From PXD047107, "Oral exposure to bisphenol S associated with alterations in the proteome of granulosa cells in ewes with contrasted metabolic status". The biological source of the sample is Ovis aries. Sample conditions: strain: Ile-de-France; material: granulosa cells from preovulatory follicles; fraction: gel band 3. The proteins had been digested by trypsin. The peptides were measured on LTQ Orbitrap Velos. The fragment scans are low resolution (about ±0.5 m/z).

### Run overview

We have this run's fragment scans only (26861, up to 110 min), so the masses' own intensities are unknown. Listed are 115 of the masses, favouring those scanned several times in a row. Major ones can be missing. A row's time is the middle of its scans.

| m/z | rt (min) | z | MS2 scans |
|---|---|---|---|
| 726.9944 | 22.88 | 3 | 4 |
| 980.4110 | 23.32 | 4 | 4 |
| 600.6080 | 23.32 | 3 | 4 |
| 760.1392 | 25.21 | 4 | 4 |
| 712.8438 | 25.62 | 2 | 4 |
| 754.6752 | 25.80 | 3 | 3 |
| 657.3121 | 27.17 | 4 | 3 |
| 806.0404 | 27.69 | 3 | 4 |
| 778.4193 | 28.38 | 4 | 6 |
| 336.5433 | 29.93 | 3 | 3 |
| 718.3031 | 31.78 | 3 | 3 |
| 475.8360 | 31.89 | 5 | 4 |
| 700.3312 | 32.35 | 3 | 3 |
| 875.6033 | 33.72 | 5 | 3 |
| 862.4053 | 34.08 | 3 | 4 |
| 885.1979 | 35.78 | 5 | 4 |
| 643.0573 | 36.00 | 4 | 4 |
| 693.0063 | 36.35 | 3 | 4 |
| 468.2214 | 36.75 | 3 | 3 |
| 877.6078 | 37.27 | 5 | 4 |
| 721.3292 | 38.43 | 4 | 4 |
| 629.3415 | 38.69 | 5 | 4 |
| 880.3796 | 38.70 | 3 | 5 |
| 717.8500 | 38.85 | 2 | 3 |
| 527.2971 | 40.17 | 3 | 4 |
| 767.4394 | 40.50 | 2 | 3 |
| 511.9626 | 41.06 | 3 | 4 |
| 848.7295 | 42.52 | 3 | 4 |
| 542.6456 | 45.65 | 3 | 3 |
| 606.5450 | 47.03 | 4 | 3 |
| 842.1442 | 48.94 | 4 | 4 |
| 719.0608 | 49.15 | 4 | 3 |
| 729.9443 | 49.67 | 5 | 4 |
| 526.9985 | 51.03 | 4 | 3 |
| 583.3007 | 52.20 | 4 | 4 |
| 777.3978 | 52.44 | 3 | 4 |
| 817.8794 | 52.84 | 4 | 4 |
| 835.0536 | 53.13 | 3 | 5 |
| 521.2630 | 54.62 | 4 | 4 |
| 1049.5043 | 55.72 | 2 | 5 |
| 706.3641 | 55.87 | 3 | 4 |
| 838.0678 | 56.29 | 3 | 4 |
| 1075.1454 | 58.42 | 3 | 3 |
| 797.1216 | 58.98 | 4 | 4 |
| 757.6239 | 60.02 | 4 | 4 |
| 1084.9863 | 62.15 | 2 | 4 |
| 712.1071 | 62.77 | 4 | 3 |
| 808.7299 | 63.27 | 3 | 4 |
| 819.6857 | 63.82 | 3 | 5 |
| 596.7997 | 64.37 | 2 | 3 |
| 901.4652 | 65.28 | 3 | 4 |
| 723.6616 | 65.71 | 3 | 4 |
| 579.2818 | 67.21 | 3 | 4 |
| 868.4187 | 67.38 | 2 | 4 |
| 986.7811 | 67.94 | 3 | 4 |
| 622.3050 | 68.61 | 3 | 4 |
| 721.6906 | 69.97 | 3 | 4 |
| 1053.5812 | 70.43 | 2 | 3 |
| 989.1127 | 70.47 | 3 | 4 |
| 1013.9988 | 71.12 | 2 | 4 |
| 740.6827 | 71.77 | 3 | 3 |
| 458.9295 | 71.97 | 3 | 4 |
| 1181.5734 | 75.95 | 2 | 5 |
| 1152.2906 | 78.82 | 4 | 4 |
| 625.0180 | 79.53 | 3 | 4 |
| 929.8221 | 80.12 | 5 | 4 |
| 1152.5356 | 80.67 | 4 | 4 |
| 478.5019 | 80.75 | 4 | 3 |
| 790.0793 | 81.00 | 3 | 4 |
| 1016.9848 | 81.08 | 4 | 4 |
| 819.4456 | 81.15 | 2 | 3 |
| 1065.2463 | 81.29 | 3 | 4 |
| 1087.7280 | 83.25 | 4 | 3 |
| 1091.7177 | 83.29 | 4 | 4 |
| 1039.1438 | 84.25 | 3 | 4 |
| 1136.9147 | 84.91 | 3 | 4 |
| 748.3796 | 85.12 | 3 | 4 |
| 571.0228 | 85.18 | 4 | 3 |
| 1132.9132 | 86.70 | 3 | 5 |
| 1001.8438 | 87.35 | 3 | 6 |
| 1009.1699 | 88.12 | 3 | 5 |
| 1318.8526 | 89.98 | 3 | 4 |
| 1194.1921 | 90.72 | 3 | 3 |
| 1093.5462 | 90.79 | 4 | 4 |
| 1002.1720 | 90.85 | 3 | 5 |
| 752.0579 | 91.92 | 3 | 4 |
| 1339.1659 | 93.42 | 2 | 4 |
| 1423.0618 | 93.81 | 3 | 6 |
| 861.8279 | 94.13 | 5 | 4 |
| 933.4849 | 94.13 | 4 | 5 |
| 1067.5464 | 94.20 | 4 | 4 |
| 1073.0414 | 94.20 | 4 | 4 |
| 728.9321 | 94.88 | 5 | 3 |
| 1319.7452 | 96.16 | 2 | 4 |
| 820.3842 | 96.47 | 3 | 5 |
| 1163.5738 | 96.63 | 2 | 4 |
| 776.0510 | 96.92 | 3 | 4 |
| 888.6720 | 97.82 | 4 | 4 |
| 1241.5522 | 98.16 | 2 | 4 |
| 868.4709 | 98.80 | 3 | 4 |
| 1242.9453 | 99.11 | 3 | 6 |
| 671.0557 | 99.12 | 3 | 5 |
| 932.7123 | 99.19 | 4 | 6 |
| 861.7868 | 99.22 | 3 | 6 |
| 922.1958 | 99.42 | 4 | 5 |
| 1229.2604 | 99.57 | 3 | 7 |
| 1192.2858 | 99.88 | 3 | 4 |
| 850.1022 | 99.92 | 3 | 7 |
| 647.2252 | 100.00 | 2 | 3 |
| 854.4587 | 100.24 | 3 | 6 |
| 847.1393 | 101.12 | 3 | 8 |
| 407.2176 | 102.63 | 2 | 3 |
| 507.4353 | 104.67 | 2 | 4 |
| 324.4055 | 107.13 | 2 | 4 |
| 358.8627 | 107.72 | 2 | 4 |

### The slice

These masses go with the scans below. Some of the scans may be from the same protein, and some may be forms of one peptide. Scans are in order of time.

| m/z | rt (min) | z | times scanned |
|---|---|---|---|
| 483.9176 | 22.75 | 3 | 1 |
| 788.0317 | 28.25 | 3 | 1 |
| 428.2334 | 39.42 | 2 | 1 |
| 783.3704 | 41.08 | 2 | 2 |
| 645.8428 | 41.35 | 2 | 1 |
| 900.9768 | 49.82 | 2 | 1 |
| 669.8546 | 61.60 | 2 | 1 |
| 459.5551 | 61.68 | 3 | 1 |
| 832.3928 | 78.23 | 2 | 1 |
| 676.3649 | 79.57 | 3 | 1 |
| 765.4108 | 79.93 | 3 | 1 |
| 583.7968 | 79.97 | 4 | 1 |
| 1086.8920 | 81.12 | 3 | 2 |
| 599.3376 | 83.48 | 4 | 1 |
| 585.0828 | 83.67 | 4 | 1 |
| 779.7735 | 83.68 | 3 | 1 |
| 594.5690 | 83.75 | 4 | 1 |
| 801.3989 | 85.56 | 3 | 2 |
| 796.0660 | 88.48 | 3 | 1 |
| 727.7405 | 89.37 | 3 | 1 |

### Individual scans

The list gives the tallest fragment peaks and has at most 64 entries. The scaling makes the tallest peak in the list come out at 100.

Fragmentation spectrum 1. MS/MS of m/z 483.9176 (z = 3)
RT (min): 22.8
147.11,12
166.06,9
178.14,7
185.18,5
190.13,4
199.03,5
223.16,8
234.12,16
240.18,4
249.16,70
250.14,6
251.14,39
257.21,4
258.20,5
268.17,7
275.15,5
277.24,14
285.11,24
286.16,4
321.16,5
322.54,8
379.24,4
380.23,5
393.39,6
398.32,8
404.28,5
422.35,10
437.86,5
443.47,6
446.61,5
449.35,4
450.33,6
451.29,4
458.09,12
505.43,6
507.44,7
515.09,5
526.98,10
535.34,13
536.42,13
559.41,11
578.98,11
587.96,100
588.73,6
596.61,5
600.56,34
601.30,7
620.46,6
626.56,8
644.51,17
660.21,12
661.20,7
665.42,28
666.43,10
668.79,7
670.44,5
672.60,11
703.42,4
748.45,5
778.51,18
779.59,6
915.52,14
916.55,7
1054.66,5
Assigned peaks: y1 (147.11), y3 (422.35), y5 (665.42), y6 (778.51), y7 (915.52), y8²⁺ (526.98), y9²⁺ (600.56), b2 (251.14), b3 (398.32), b4 (535.34), b6²⁺ (393.39), b8²⁺ (515.09), b9²⁺ (587.96), y2-H2O (257.21), y2-NH3 (258.20), y3-H2O (404.28), a2 (223.16), b7²⁺ or y7²⁺ (458.09), y5 isotope (666.43), y6 isotope (779.59), y7 isotope (916.55)
Top candidate: IHFHHIENFQK - firm, 99%
Source protein: Cholesterol side-chain cleavage enzyme, mitochondrial (CYP11A1, P79202)

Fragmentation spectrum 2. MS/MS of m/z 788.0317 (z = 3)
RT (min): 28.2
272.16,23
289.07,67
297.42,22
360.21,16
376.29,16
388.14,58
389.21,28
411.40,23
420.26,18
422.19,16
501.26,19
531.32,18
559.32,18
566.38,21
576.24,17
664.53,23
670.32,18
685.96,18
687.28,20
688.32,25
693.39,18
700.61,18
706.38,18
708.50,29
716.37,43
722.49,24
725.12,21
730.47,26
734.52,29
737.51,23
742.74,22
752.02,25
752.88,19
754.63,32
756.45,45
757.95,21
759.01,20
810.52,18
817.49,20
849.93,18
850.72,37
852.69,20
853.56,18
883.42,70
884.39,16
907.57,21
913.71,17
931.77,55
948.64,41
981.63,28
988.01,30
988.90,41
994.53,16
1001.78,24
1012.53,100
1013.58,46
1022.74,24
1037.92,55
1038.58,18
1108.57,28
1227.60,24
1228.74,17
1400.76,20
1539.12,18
Assigned peaks: y3 (389.21), y6 (688.32), y18²⁺ (988.01), b2 (289.07), b3 (388.14), y6-H2O (670.32), y12-H2O²⁺ (693.39), a3 (360.21), b19²⁺ or y19²⁺ (1037.92)
Top candidate: C(+57.02)QVVGWGATDPEC(+57.02)LTPSDTLR - speculative, 30% / PYKC(+57.02)DEC(+57.02)GM(+15.99)AFHVKSTFLR - speculative, 5% / none of these - fair, 65%
More than one sequence is compatible with the scan.
Source protein: Peptidase S1 domain-containing protein (JEQ12_006858, A0A835ZYF3), if the peptide is right

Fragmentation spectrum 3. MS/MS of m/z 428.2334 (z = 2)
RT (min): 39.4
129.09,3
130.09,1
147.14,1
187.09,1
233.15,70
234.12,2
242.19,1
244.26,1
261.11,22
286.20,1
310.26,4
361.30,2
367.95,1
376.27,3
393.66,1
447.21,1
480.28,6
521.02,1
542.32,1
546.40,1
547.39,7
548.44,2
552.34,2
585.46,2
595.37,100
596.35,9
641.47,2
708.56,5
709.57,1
Assigned peaks: y2 (310.26), y4 (480.28), y5 (595.37), y6 (708.56), b2 (261.11), b3 (376.27), y1-H2O (129.09), a2 (233.15), y5 isotope (596.35)
Top candidate: FIDAVYK - firm, 99%
Source protein: Cholesterol side-chain cleavage enzyme, mitochondrial (CYP11A1, P79202)

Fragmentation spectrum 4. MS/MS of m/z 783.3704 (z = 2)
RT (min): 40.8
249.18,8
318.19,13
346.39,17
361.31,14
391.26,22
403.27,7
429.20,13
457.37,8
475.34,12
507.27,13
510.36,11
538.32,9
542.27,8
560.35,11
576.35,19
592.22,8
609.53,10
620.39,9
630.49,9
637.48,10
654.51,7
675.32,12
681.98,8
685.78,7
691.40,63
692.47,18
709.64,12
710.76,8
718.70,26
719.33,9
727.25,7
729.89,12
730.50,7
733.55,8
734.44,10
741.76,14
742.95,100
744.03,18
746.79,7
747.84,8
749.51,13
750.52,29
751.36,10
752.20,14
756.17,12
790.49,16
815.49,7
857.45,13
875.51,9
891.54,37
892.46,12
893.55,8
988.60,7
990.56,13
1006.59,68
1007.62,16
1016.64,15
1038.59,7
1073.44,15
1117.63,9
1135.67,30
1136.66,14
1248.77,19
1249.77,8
Assigned peaks: y3 (346.39), y4 (475.34), y5 (576.35), y6 (691.40), y7 (790.49), y8 (891.54), y9 (1006.59), y10 (1135.67), y11 (1248.77), y13²⁺ (727.25), b3 (318.19), b5 (560.35), b6 (675.32), b8 (875.51), b9 (990.56), y4-H2O (457.37), y9-H2O (988.60), y10-H2O (1117.63), b5-H2O (542.27), b8-H2O (857.45), a4 (403.27), y6 isotope (692.47), y8 isotope (892.46), y9 isotope (1007.62), y10 isotope (1136.66), y11 isotope (1249.77)
Top candidate: LGM(+15.99)LEDTVDTEAQK - firm, 99%
Source protein: Cholesterol side-chain cleavage enzyme, mitochondrial (CYP11A1, P79202)

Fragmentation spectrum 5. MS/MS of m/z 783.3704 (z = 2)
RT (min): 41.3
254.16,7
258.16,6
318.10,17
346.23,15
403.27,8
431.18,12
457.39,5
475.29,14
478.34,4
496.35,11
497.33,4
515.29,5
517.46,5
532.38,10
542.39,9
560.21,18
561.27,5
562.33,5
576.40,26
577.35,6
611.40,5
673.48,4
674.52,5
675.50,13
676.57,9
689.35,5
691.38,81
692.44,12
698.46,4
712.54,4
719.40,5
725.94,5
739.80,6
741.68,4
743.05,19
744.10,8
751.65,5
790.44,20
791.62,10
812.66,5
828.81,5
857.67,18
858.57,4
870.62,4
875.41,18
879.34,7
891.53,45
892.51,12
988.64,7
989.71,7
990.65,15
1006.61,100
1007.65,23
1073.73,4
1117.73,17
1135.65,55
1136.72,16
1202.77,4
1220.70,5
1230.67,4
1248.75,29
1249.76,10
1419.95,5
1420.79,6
The same precursor as scan 4. Shared peaks include that scan's y4, y5, y6, y7, y8, y9, y10 and y11.
Assigned peaks: y3 (346.23), y4 (475.29), y5 (576.40), y6 (691.38), y7 (790.44), y8 (891.53), y9 (1006.61), y10 (1135.65), y11 (1248.75), y12²⁺ (698.46), b3 (318.10), b4 (431.18), b5 (560.21), b6 (675.50), b8 (875.41), b9 (990.65), b11 (1220.70), y2-NH3 (258.16), y4-H2O (457.39), y6-H2O (673.48), y9-H2O (988.64), y11-H2O (1230.67), b5-H2O (542.39), b10-H2O (1073.73), b11-H2O (1202.77), a4 (403.27), a5 (532.38), b5 isotope (561.27), y5 isotope (577.35), y6 isotope (692.44), y7 isotope (791.62), y8 isotope (892.51), y9 isotope (1007.65), y10 isotope (1136.72), y11 isotope (1249.76)
Top candidate: LGM(+15.99)LEDTVDTEAQK - firm, 99%
Source protein: Cholesterol side-chain cleavage enzyme, mitochondrial (CYP11A1, P79202)

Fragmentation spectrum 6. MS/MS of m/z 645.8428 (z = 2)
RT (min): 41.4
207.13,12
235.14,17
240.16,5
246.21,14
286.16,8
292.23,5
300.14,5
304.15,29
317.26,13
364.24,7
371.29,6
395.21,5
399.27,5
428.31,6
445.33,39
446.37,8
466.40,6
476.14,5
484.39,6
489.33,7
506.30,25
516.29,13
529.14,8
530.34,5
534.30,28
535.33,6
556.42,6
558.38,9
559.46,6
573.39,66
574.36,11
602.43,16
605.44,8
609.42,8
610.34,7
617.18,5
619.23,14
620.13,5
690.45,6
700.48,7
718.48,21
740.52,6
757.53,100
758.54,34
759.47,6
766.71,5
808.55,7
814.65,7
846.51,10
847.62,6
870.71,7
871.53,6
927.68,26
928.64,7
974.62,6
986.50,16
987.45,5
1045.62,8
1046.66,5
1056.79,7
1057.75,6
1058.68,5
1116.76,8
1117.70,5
Assigned peaks: y2 (246.21), y3 (317.26), y4 (445.33), y5 (573.39), y7 (757.53), y8 (870.71), y9 (927.68), y10 (1056.79), b2 (235.14), b3 (364.24), b5 (534.30), b7 (718.48), b8 (846.51), b9 (974.62), b10 (1045.62), b11 (1116.76), y3-NH3 (300.14), y4-NH3 (428.31), y5-NH3 (556.42), y7-NH3 (740.52), b5-H2O (516.29), b7-H2O (700.48), a2 (207.13), a5 (506.30), a7 (690.45), y4 isotope (446.37), b5 isotope (535.33), y5 isotope (574.36), y7 isotope (758.54), b8 isotope (847.62), y9 isotope (928.64), b10 isotope (1046.66), b11 isotope (1117.70)
Top candidate: YAEGLLAQQAAR - firm, 99%
Source protein: Haloacid dehalogenase-like hydrolase domain-containing 5 (JEQ12_015101, A0A6P7DZQ5)

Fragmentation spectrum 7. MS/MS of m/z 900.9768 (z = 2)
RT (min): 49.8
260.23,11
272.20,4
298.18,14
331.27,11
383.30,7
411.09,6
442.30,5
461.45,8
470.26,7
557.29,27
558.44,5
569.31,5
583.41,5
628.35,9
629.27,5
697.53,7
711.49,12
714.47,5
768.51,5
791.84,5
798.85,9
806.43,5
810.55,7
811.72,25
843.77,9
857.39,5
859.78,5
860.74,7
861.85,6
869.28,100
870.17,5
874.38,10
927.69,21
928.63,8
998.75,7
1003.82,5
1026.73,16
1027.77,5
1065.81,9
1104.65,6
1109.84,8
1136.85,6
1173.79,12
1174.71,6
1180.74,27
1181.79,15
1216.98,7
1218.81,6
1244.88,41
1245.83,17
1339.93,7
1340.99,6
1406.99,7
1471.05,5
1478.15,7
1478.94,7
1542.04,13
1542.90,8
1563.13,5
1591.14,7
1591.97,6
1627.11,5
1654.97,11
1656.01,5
Assigned peaks: y2 (260.23), y3 (331.27), y5 (557.29), y6 (628.35), y8 (874.38), y9 (1003.82), y10 (1104.65), y11 (1218.81), y15²⁺ (843.77), b2 (272.20), b4 (470.26), b5 (583.41), b6 (697.53), b7 (798.85), b8 (927.69), b9 (1026.73), b10 (1173.79), b11 (1244.88), b13 (1471.05), b14 (1542.04), b15 (1654.97), a9 (998.75), y5 isotope (558.44), y6 isotope (629.27), b8 isotope (928.63), b9 isotope (1027.77), b10 isotope (1174.71), b11 isotope (1245.83), b14 isotope (1542.90), b15 isotope (1656.01)
Top candidate: DRVVLNTEVM(+15.99)APEAIK - firm, 99%
Source protein: Cholesterol side-chain cleavage enzyme, mitochondrial (CYP11A1, P79202)

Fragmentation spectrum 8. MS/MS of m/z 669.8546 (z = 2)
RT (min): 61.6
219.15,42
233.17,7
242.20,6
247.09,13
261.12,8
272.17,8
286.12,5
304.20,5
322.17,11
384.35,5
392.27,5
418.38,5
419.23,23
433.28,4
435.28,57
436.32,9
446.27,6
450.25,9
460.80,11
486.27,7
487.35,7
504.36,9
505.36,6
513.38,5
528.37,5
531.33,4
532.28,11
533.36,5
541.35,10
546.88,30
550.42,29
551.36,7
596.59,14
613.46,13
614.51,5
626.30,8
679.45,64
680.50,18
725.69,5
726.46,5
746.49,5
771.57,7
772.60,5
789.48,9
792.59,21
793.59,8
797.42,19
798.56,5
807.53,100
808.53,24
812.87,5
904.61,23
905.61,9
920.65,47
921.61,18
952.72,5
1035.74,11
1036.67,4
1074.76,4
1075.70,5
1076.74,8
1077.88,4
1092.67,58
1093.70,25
Assigned peaks: y2 (322.17), y3 (435.28), y4 (550.42), y5 (679.45), y6 (807.53), y7 (920.65), y7²⁺ (460.80), y8 (1035.74), y9 (1092.67), y9²⁺ (546.88), y10²⁺ (596.59), b2 (247.09), b4 (419.23), b5 (532.28), b7 (789.48), b8 (904.61), y3-NH3 (418.38), y9-H2O (1074.76), y9-NH3 (1075.70), b3-H2O (286.12), b7-H2O (771.57), a2 (219.15), a5 (504.36), y3 isotope (436.32), y4 isotope (551.36), y5 isotope (680.50), y6 isotope (808.53), b8 isotope (905.61), y7 isotope (921.61), y8 isotope (1036.67), y9 isotope (1093.70)
Top candidate: FVGDIKEDLFR - firm, 99%
Source protein: Cholesterol side-chain cleavage enzyme, mitochondrial (CYP11A1, P79202)

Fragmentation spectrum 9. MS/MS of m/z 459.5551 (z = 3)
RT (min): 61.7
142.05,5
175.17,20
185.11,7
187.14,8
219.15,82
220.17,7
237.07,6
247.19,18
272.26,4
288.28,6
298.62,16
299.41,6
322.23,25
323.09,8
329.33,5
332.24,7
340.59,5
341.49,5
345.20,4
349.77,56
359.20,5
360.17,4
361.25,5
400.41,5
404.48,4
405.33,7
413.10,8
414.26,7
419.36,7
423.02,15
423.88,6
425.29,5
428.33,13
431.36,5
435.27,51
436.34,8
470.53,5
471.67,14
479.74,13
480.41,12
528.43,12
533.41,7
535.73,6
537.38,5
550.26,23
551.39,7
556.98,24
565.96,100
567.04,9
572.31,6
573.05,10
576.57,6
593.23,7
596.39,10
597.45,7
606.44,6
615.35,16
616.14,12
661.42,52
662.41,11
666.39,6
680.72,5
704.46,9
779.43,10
Against scan 8, this peptide measures about 37.95 Da heavier. Recurring here: that scan's b2, b4, y2, y3 and y4. Shifted by that mass, divided by the ion's charge: that scan's y7²⁺ to 479.74, y9²⁺ to 565.96, y10²⁺ to 615.35.
Assigned peaks: y1 (175.17), y2 (322.23), y3 (435.27), y4 (550.26), y5²⁺ (359.20), y7²⁺ (479.74), y8²⁺ (537.38), y9²⁺ (565.96), y10²⁺ (615.35), b2 (247.19), b4 (419.36), b8²⁺ (471.67), y9-H2O²⁺ (556.98), a2 (219.15), b9²⁺ or y8-H2O²⁺ (528.43), y3 isotope (436.34), y4 isotope (551.39)
Top candidate: FVGDIKEDLFR plus a calcium ion in place of two protons (+37.947 Da), site not determined - good, 90%
Source protein: Cholesterol side-chain cleavage enzyme, mitochondrial (CYP11A1, P79202)

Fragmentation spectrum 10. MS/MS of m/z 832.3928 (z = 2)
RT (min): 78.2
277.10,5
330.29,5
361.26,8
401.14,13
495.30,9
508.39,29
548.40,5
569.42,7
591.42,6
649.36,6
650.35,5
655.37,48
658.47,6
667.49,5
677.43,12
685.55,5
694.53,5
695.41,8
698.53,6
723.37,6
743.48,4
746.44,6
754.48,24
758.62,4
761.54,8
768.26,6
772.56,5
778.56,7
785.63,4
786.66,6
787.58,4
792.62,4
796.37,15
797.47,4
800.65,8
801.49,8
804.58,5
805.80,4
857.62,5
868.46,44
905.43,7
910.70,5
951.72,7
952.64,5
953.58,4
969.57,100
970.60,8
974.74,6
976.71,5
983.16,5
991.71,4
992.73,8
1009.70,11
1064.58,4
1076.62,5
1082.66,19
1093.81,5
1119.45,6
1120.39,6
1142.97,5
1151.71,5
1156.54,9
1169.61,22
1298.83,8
Assigned peaks: y3 (361.26), y4 (508.39), y5 (655.37), y6 (754.48), y7 (868.46), y8 (969.57), y9 (1082.66), y10 (1169.61), y12²⁺ (723.37), b4 (495.30), b6 (695.41), b7 (796.37), b9 (1009.70), b10 (1156.54), y9-H2O (1064.58), y10-H2O (1151.71), b6-H2O (677.43), a6 (667.49), b7 isotope (797.47), y8 isotope (970.60)
Top candidate: FAFESITNVM(+15.99)FGER - firm, 99%
Source protein: Cholesterol side-chain cleavage enzyme, mitochondrial (CYP11A1, P79202)

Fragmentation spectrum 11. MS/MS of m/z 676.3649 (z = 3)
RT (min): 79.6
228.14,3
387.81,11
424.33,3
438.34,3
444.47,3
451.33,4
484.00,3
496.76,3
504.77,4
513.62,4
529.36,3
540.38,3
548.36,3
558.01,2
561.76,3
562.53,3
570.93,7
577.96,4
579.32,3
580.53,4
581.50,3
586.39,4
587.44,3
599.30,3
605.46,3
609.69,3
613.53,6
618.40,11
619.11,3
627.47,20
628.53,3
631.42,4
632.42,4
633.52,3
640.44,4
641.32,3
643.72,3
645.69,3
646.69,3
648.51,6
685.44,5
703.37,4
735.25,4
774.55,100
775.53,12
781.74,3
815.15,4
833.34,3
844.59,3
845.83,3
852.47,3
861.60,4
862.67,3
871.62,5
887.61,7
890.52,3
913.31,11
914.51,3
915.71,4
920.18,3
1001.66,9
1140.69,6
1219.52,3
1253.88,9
Assigned peaks: y3 (451.33), y4 (580.53), y6 (774.55), y6²⁺ (387.81), y7 (887.61), y8 (1001.66), y9²⁺ (558.01), b6 (703.37), b10 (1140.69), b10²⁺ (570.93), b11 (1253.88), b11²⁺ (627.47), b5-H2O (586.39), b6-H2O (685.44), b11-H2O²⁺ (618.40), y6 isotope (775.53)
Top candidate: MFHTSVPLLNLPPELYR - firm, 99%
Source protein: Cholesterol side-chain cleavage enzyme, mitochondrial (CYP11A1, P79202)

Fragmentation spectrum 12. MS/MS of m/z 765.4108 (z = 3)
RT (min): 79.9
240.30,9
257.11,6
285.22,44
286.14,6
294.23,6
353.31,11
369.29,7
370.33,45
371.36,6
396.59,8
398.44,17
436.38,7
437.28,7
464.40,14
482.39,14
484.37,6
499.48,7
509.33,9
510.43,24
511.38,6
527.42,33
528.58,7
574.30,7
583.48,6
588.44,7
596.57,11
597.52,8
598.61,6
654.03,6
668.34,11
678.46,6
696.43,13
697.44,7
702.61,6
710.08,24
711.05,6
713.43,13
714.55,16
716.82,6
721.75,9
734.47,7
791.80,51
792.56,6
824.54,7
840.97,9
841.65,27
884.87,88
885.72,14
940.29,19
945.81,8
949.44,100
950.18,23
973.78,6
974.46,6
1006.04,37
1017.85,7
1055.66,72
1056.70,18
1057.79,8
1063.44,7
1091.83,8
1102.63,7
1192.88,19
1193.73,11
Assigned peaks: y2 (294.23), y6 (714.55), y9 (1055.66), y12²⁺ (710.08), y13²⁺ (791.80), y15²⁺ (884.87), y16²⁺ (949.44), y17²⁺ (1006.04), b3 (285.22), b4 (398.44), b5 (527.42), b7 (713.43), b10 (1102.63), y16-H2O²⁺ (940.29), b5-H2O (509.33), b5-NH3 (510.43), a4 (370.33), b7-NH3 or y6-H2O (696.43), b5-NH3 isotope (511.38), y9 isotope (1056.70)
Top candidate: LGNLESVYIIHPEDVAHLFK - firm, 99%
Source protein: a variant or close relative of Cholesterol side-chain cleavage enzyme, mitochondrial (CYP11A1, P79202)

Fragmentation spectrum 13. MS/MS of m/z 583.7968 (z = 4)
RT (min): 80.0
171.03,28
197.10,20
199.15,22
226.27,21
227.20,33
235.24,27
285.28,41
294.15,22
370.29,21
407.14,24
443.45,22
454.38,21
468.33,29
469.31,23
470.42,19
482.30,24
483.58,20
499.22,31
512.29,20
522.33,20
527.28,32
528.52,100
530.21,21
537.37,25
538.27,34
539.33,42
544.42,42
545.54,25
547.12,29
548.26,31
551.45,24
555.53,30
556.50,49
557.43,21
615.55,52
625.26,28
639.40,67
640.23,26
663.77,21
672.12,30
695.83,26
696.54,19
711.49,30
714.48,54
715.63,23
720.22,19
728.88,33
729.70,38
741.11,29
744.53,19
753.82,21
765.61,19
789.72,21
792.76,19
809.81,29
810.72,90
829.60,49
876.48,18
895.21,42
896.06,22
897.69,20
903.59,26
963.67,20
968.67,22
Against scan 12, this peptide measures about 37.95 Da heavier. Shared peaks include that scan's b3, b5, y2 and y6. Moved by the same mass, divided by the ion's charge: scan 12's y12²⁺ to 728.88, y13²⁺ to 810.72, y15²⁺ to 903.59.
Assigned peaks: y2 (294.15), y4 (544.42), y5 (615.55), y6 (714.48), y7 (829.60), y12²⁺ (728.88), y13²⁺ (810.72), y15²⁺ (903.59), b3 (285.28), b5 (527.28), b8 (876.48), b16²⁺ (895.21), b17²⁺ (963.67), a4 (370.29), y6-H2O or b7-NH3 (696.54), y6 isotope (715.63)
Top candidate: LGNLESVYIIHPEDVAHLFK with a calcium ion in place of two protons (+37.947 Da); the site is not settled - good, 90%
Source protein: a variant or close relative of Cholesterol side-chain cleavage enzyme, mitochondrial (CYP11A1, P79202)

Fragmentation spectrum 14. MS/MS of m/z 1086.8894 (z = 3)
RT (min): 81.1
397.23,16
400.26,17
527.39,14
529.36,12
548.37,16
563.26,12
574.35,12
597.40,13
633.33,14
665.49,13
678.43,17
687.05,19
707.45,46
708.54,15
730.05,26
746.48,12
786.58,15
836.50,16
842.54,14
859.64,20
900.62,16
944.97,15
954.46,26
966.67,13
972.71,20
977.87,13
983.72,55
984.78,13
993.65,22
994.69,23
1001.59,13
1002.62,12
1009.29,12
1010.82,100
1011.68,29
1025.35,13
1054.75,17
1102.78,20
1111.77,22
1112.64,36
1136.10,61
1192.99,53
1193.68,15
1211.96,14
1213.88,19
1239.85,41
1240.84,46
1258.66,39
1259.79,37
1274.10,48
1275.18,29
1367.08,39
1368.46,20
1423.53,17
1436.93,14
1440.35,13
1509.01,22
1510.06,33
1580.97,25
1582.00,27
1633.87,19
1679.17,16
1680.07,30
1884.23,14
Compared with scan 12, this peptide measures about 964.44 Da heavier. Shared peaks include that scan's b5 and b10. Moved by the same mass, divided by the ion's charge: that scan's y2 to 1258.66 (y10 here), y6 to 1679.17 (y14 here), y13²⁺ to 1274.10 (y21²⁺ here), y15²⁺ to 1367.08 (y23²⁺ here).
Assigned peaks: y3 (400.26), y4 (563.26), y6 (707.45), y7 (836.50), y8 (983.72), y9 (1111.77), y10 (1258.66), y12 (1509.01), y14 (1679.17), y17²⁺ (1010.82), y21²⁺ (1274.10), y23²⁺ (1367.08), b5 (527.39), b10 (1102.78), b11 (1239.85), b14 (1580.97), b15 (1680.07), b17²⁺ (944.97), y8-NH3 (966.67), b6-NH3 (597.40), b8-NH3 (859.64), b9-NH3 (972.71), y6 isotope (708.54), y8 isotope (984.78), y10 isotope (1259.79), b14 isotope (1582.00)
Top candidate: LGNLESVYIIHPEDVAHLFKFEGSYPQR - firm, 99%
Source protein: a variant or close relative of Cholesterol side-chain cleavage enzyme, mitochondrial (CYP11A1, P79202)

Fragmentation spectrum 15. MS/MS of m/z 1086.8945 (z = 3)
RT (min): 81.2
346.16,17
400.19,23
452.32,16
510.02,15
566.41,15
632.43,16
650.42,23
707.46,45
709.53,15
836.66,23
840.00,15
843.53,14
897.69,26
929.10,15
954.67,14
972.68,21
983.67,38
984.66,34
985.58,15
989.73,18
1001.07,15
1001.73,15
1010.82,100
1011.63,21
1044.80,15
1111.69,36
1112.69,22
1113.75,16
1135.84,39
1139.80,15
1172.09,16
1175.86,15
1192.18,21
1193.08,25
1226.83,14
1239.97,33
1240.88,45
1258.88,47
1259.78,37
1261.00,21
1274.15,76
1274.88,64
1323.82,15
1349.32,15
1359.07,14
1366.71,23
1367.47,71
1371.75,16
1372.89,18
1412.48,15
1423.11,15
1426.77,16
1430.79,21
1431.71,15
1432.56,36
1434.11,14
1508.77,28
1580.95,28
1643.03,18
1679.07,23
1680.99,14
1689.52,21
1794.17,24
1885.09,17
Same precursor as scan 14 and at about the same time. The peaks in common include that scan's y7, y8, y9, y10, y12, y14, y17²⁺ and y23²⁺.
Assigned peaks: y3 (400.19), y5 (650.42), y6 (707.46), y7 (836.66), y8 (983.67), y9 (1111.69), y10 (1258.88), y11 (1371.75), y12 (1508.77), y14 (1679.07), y14²⁺ (840.00), y15 (1794.17), y15²⁺ (897.69), y17²⁺ (1010.82), y19²⁺ (1135.84), y20²⁺ (1192.18), y23²⁺ (1366.71), b9 (989.73), b11 (1239.97), b14 (1580.95), b18²⁺ (1001.07), y5-H2O (632.43), b9-NH3 (972.68), y9 isotope (1112.69), y10 isotope (1259.78)
Top candidate: LGNLESVYIIHPEDVAHLFKFEGSYPQR - firm, 99%
Source protein: a variant or close relative of Cholesterol side-chain cleavage enzyme, mitochondrial (CYP11A1, P79202)

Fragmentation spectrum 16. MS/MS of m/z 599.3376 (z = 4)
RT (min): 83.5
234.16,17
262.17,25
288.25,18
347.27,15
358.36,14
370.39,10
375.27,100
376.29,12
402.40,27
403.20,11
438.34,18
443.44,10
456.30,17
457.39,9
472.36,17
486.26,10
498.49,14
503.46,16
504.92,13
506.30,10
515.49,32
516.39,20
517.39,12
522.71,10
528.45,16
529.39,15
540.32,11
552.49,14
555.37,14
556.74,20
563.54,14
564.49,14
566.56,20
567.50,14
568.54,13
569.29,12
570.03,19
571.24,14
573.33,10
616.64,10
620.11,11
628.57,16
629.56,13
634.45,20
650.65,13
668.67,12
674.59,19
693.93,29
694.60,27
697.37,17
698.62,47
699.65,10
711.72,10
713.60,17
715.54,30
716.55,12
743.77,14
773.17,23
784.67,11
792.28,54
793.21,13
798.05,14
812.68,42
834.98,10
Assigned peaks: y10²⁺ (650.65), y11²⁺ (693.93), y13²⁺ (792.28), b2 (262.17), b3 (375.27), b4 (472.36), b6 (698.62), b7 (812.68), a2 (234.16), a3 (347.27), y12²⁺ or b13²⁺ (743.77), b3 isotope (376.29), b6 isotope (699.65)
Top candidate: NFIPLLNPVSQDFVSLLHK(+57.02)R - speculative, 20% / NFIPLLNPVSQDFVSLLH(+57.02)KR - speculative, 15% / none of these - fair, 65%
The doubt is over which residue is modified.
Source protein: Cholesterol side-chain cleavage enzyme, mitochondrial (CYP11A1, P79202), if the peptide is right

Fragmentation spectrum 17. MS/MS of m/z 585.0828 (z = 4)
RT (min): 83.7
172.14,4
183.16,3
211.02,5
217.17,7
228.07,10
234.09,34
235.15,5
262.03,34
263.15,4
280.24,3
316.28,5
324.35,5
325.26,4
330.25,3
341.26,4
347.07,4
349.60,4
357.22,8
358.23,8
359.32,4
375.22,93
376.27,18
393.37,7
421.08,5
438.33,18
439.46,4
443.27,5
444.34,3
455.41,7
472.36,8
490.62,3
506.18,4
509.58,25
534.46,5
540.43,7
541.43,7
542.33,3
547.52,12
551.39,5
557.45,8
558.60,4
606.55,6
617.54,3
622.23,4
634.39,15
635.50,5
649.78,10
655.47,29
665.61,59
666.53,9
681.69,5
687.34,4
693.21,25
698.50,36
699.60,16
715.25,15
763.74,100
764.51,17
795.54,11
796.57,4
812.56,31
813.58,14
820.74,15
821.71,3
Assigned peaks: y5 (666.53), y11²⁺ (665.61), y12²⁺ (715.25), y13²⁺ (763.74), y13³⁺ (509.58), y14²⁺ (820.74), y14³⁺ (547.52), y17³⁺ (655.47), b3 (375.22), b4 (472.36), b6 (698.50), b7 (812.56), b3-H2O (357.22), b7-NH3 (795.54), a2 (234.09), b3 isotope (376.27), b6 isotope (699.60), b7-NH3 isotope (796.57), b7 isotope (813.58)
Top candidate: NFIPLLNPVSQDFVSLLHKR - firm, 99%
Source protein: Cholesterol side-chain cleavage enzyme, mitochondrial (CYP11A1, P79202)

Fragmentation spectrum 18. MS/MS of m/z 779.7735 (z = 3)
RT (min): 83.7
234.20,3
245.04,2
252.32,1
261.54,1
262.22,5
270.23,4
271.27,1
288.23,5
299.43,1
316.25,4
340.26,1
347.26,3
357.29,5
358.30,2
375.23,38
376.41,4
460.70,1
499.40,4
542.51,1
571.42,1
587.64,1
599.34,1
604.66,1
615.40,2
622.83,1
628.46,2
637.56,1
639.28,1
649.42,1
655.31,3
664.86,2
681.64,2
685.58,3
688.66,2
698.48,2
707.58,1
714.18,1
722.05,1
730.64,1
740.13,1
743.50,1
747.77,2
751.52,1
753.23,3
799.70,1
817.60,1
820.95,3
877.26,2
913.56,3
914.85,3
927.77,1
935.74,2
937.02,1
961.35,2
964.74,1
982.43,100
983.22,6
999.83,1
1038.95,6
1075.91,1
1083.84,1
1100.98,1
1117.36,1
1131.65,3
The same neutral mass as scan 17, at another charge and at about the same time. The peaks in common include scan 17's b3, b6 and y17³⁺.
Assigned peaks: y15²⁺ (877.26), y17²⁺ (982.43), y17³⁺ (655.31), y18²⁺ (1038.95), b2 (262.22), b3 (375.23), b6 (698.48), b3-H2O (357.29), a2 (234.20), a3 (347.26), b3 isotope (376.41)
Top candidate: NFIPLLNPVSQDFVSLLHKR - good, 90%
Source protein: Cholesterol side-chain cleavage enzyme, mitochondrial (CYP11A1, P79202)

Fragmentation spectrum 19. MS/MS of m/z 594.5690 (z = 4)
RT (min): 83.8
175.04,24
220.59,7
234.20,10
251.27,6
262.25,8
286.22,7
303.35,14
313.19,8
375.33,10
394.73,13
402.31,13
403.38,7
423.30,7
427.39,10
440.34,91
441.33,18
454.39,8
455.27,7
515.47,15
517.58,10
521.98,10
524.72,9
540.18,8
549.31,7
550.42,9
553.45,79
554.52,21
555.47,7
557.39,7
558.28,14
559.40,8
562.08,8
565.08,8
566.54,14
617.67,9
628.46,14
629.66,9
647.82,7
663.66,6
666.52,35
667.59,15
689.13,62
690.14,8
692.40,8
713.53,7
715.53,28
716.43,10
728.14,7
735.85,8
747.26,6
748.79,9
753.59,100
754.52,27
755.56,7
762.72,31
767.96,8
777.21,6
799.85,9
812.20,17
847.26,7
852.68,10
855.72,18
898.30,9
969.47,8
Assigned peaks: y1 (175.04), y2 (303.35), y3 (440.34), y4 (553.45), y5 (666.52), y6 (753.59), y7 (852.68), b2 (262.25), b3 (375.33), b12²⁺ (689.13), b13²⁺ (762.72), b14²⁺ (812.20), b15²⁺ (855.72), y2-NH3 (286.22), y3-NH3 (423.30), b4-H2O (454.39), a2 (234.20), a5 (557.39), y3 isotope (441.33), y4 isotope (554.52), y5 isotope (667.59), y6 isotope (754.52)
Top candidate: NFIPLLNPVSQDFVSLLHKR with a calcium ion in place of two protons (+37.947 Da) (unlocalised) - good, 90%
Source protein: Cholesterol side-chain cleavage enzyme, mitochondrial (CYP11A1, P79202)

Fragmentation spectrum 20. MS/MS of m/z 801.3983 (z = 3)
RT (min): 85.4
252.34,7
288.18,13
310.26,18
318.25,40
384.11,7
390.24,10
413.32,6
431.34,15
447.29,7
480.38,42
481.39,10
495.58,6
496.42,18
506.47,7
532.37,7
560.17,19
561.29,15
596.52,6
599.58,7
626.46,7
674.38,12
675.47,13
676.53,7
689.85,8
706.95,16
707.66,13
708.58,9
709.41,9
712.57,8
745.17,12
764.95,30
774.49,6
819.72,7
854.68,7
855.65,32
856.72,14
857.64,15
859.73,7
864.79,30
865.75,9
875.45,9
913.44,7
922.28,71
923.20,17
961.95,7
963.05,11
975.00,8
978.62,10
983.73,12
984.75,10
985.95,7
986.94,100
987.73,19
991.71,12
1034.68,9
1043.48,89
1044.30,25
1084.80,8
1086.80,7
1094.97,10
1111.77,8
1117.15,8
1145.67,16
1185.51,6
Against scan 4, this peptide measures about 836.45 Da heavier. The peaks in common include that scan's b3, b6 and b8.
Assigned peaks: y2 (310.26), y4 (480.38), y7 (855.65), y8 (983.73), y9 (1111.77), y12²⁺ (706.95), y15²⁺ (864.79), y16²⁺ (922.28), y17²⁺ (986.94), y18²⁺ (1043.48), y19³⁺ (745.17), b3 (318.25), b4 (431.34), b6 (675.47), b8 (875.45), b14²⁺ (774.49), b17²⁺ (961.95), b4-H2O (413.32), a5 (532.37), y4 isotope (481.39), b6 isotope (676.53), y7 isotope (856.72)
Top candidate: LGM(+15.99)LEDTVDTEAQKFIDAVYK - firm, 99%
Source protein: Cholesterol side-chain cleavage enzyme, mitochondrial (CYP11A1, P79202)

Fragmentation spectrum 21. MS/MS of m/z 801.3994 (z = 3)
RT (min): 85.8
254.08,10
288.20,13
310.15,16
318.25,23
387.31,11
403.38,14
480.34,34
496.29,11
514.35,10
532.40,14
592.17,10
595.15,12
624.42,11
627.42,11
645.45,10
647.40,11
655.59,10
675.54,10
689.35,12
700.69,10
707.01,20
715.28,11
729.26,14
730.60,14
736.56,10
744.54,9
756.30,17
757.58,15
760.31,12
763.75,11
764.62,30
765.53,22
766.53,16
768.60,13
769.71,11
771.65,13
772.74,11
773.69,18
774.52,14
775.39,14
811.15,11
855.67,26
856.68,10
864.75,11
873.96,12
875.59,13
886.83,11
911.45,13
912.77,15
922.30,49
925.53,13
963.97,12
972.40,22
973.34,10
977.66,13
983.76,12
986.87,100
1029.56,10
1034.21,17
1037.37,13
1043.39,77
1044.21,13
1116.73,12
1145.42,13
The same precursor as scan 20 and at about the same time. The peaks in common include that scan's y2, y4, y8, y12²⁺, y15²⁺, y16²⁺, y17²⁺ and y18²⁺.
Assigned peaks: y2 (310.15), y4 (480.34), y8 (983.76), y10²⁺ (592.17), y12²⁺ (707.01), y13²⁺ (764.62), y15²⁺ (864.75), y16²⁺ (922.30), y17²⁺ (986.87), y18²⁺ (1043.39), y19²⁺ (1116.73), y20²⁺ (1145.42), b3 (318.25), b6 (675.54), b8 (875.59), b9-H2O (972.40), y7 or y15-H2O²⁺ (855.67), b9-H2O isotope (973.34)
Top candidate: LGM(+15.99)LEDTVDTEAQKFIDAVYK - firm, 99%
Source protein: Cholesterol side-chain cleavage enzyme, mitochondrial (CYP11A1, P79202)

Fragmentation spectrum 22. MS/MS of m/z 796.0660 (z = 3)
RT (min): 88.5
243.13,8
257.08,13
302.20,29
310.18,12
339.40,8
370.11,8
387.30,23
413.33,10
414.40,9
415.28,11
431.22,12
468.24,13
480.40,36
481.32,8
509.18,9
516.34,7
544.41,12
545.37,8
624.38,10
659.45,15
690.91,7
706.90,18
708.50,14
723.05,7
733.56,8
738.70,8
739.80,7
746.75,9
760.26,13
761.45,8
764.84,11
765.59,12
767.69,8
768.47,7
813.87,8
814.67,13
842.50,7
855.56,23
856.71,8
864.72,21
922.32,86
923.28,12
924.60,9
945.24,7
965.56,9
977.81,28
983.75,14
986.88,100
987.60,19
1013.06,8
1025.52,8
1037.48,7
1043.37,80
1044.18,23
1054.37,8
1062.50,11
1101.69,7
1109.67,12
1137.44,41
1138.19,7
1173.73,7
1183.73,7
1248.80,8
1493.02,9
Relative to scan 20, the neutral mass is about 16.00 Da lighter. Shared peaks include scan 20's y4, y7, y8, y12²⁺, y15²⁺, y16²⁺, y17²⁺ and y18²⁺. Shifted by that mass: that scan's b3 to 302.20, b4 to 415.28, b6 to 659.45.
Assigned peaks: y2 (310.18), y4 (480.40), y6 (708.50), y7 (855.56), y8 (983.75), y12²⁺ (706.90), y13²⁺ (764.84), y14²⁺ (813.87), y15²⁺ (864.72), y16²⁺ (922.32), y17²⁺ (986.88), y18²⁺ (1043.37), y20²⁺ (1137.44), b3 (302.20), b4 (415.28), b5 (544.41), b6 (659.45), y8-H2O (965.56), y17-H2O²⁺ (977.81), b8-NH3 (842.50), b17-H2O²⁺ (945.24), a4 (387.30), a5 (516.34), y4 isotope (481.32), y7 isotope (856.71)
Top candidate: LGMLEDTVDTEAQKFIDAVYK - firm, 99%
Source protein: Cholesterol side-chain cleavage enzyme, mitochondrial (CYP11A1, P79202)

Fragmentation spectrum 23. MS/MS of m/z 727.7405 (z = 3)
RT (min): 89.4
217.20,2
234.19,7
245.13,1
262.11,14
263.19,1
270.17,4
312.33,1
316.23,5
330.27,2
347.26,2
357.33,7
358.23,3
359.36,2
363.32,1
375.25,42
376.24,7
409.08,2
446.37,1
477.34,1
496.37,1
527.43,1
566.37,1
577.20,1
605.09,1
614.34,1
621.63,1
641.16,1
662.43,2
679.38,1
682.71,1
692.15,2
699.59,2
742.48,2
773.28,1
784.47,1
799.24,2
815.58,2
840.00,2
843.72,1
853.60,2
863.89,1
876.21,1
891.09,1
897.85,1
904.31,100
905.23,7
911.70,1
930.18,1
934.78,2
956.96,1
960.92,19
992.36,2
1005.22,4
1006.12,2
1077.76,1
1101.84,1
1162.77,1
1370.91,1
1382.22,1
Against scan 18, the neutral mass is about 156.10 Da lighter. Recurring here: that scan's b2 and b3. Moved by the same mass, divided by the ion's charge: that scan's y17²⁺ to 904.31 (y16²⁺ here), y18²⁺ to 960.92 (y17²⁺ here).
Assigned peaks: y13²⁺ (742.48), y16²⁺ (904.31), y17²⁺ (960.92), b2 (262.11), b3 (375.25), a2 (234.19), b3 isotope (376.24)
Top candidate: NFIPLLNPVSQDFVSLLHK - good, 90%
Source protein: Cholesterol side-chain cleavage enzyme, mitochondrial (CYP11A1, P79202)

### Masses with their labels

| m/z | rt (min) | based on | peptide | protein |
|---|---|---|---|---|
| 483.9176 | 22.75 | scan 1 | IHFHHIENFQK | CYP11A1 |
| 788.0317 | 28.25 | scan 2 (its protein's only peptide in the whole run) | C(+57.02)QVVGWGATDPEC(+57.02)LTPSDTLR (only a guess) | Peptidase S1 domain-containing protein (A0A835ZYF3), if the peptide is right (rests on one peptide) |
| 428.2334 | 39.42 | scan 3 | FIDAVYK | CYP11A1 |
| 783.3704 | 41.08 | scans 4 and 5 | LGM(+15.99)LEDTVDTEAQK | CYP11A1 |
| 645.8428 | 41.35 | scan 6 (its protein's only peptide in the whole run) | YAEGLLAQQAAR | Haloacid dehalogenase-like hydrolase domain-containing 5 (A0A6P7DZQ5) (rests on one peptide) |
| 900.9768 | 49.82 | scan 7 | DRVVLNTEVM(+15.99)APEAIK | CYP11A1 |
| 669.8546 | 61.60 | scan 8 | FVGDIKEDLFR | CYP11A1 |
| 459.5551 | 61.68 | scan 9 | FVGDIKEDLFR with a calcium ion in place of two protons (+37.947 Da); the site is not settled | CYP11A1 |
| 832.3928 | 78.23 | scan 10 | FAFESITNVM(+15.99)FGER | CYP11A1 |
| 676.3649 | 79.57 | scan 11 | MFHTSVPLLNLPPELYR | CYP11A1 |
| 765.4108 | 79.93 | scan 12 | LGNLESVYIIHPEDVAHLFK | a variant or close relative of CYP11A1 |
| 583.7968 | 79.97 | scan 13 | LGNLESVYIIHPEDVAHLFK + a calcium ion in place of two protons (+37.947 Da) (site open) | a variant or close relative of CYP11A1 |
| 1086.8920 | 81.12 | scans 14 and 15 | LGNLESVYIIHPEDVAHLFKFEGSYPQR | a variant or close relative of CYP11A1 |
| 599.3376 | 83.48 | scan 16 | NFIPLLNPVSQDFVSLLHK(+57.02)R (only a guess) | CYP11A1, if the peptide is right |
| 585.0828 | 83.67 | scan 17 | NFIPLLNPVSQDFVSLLHKR | CYP11A1 |
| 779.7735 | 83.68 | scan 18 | NFIPLLNPVSQDFVSLLHKR | CYP11A1 |
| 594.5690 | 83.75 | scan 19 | NFIPLLNPVSQDFVSLLHKR plus a calcium ion in place of two protons (+37.947 Da), site not determined | CYP11A1 |
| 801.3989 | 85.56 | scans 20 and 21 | LGM(+15.99)LEDTVDTEAQKFIDAVYK | CYP11A1 |
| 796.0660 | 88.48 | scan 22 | LGMLEDTVDTEAQKFIDAVYK | CYP11A1 |
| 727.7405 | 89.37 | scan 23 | NFIPLLNPVSQDFVSLLHK | CYP11A1 |

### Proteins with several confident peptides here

- Scans 1, 3, 4, 5, 7, 8, 9, 10, 11, 12, 13, 14, 15, 17, 18, 19, 20, 21, 22 and 23: 12 peptides of Cholesterol side-chain cleavage enzyme, mitochondrial (CYP11A1, P79202) or of its close relatives. Scan 16 may belong here too.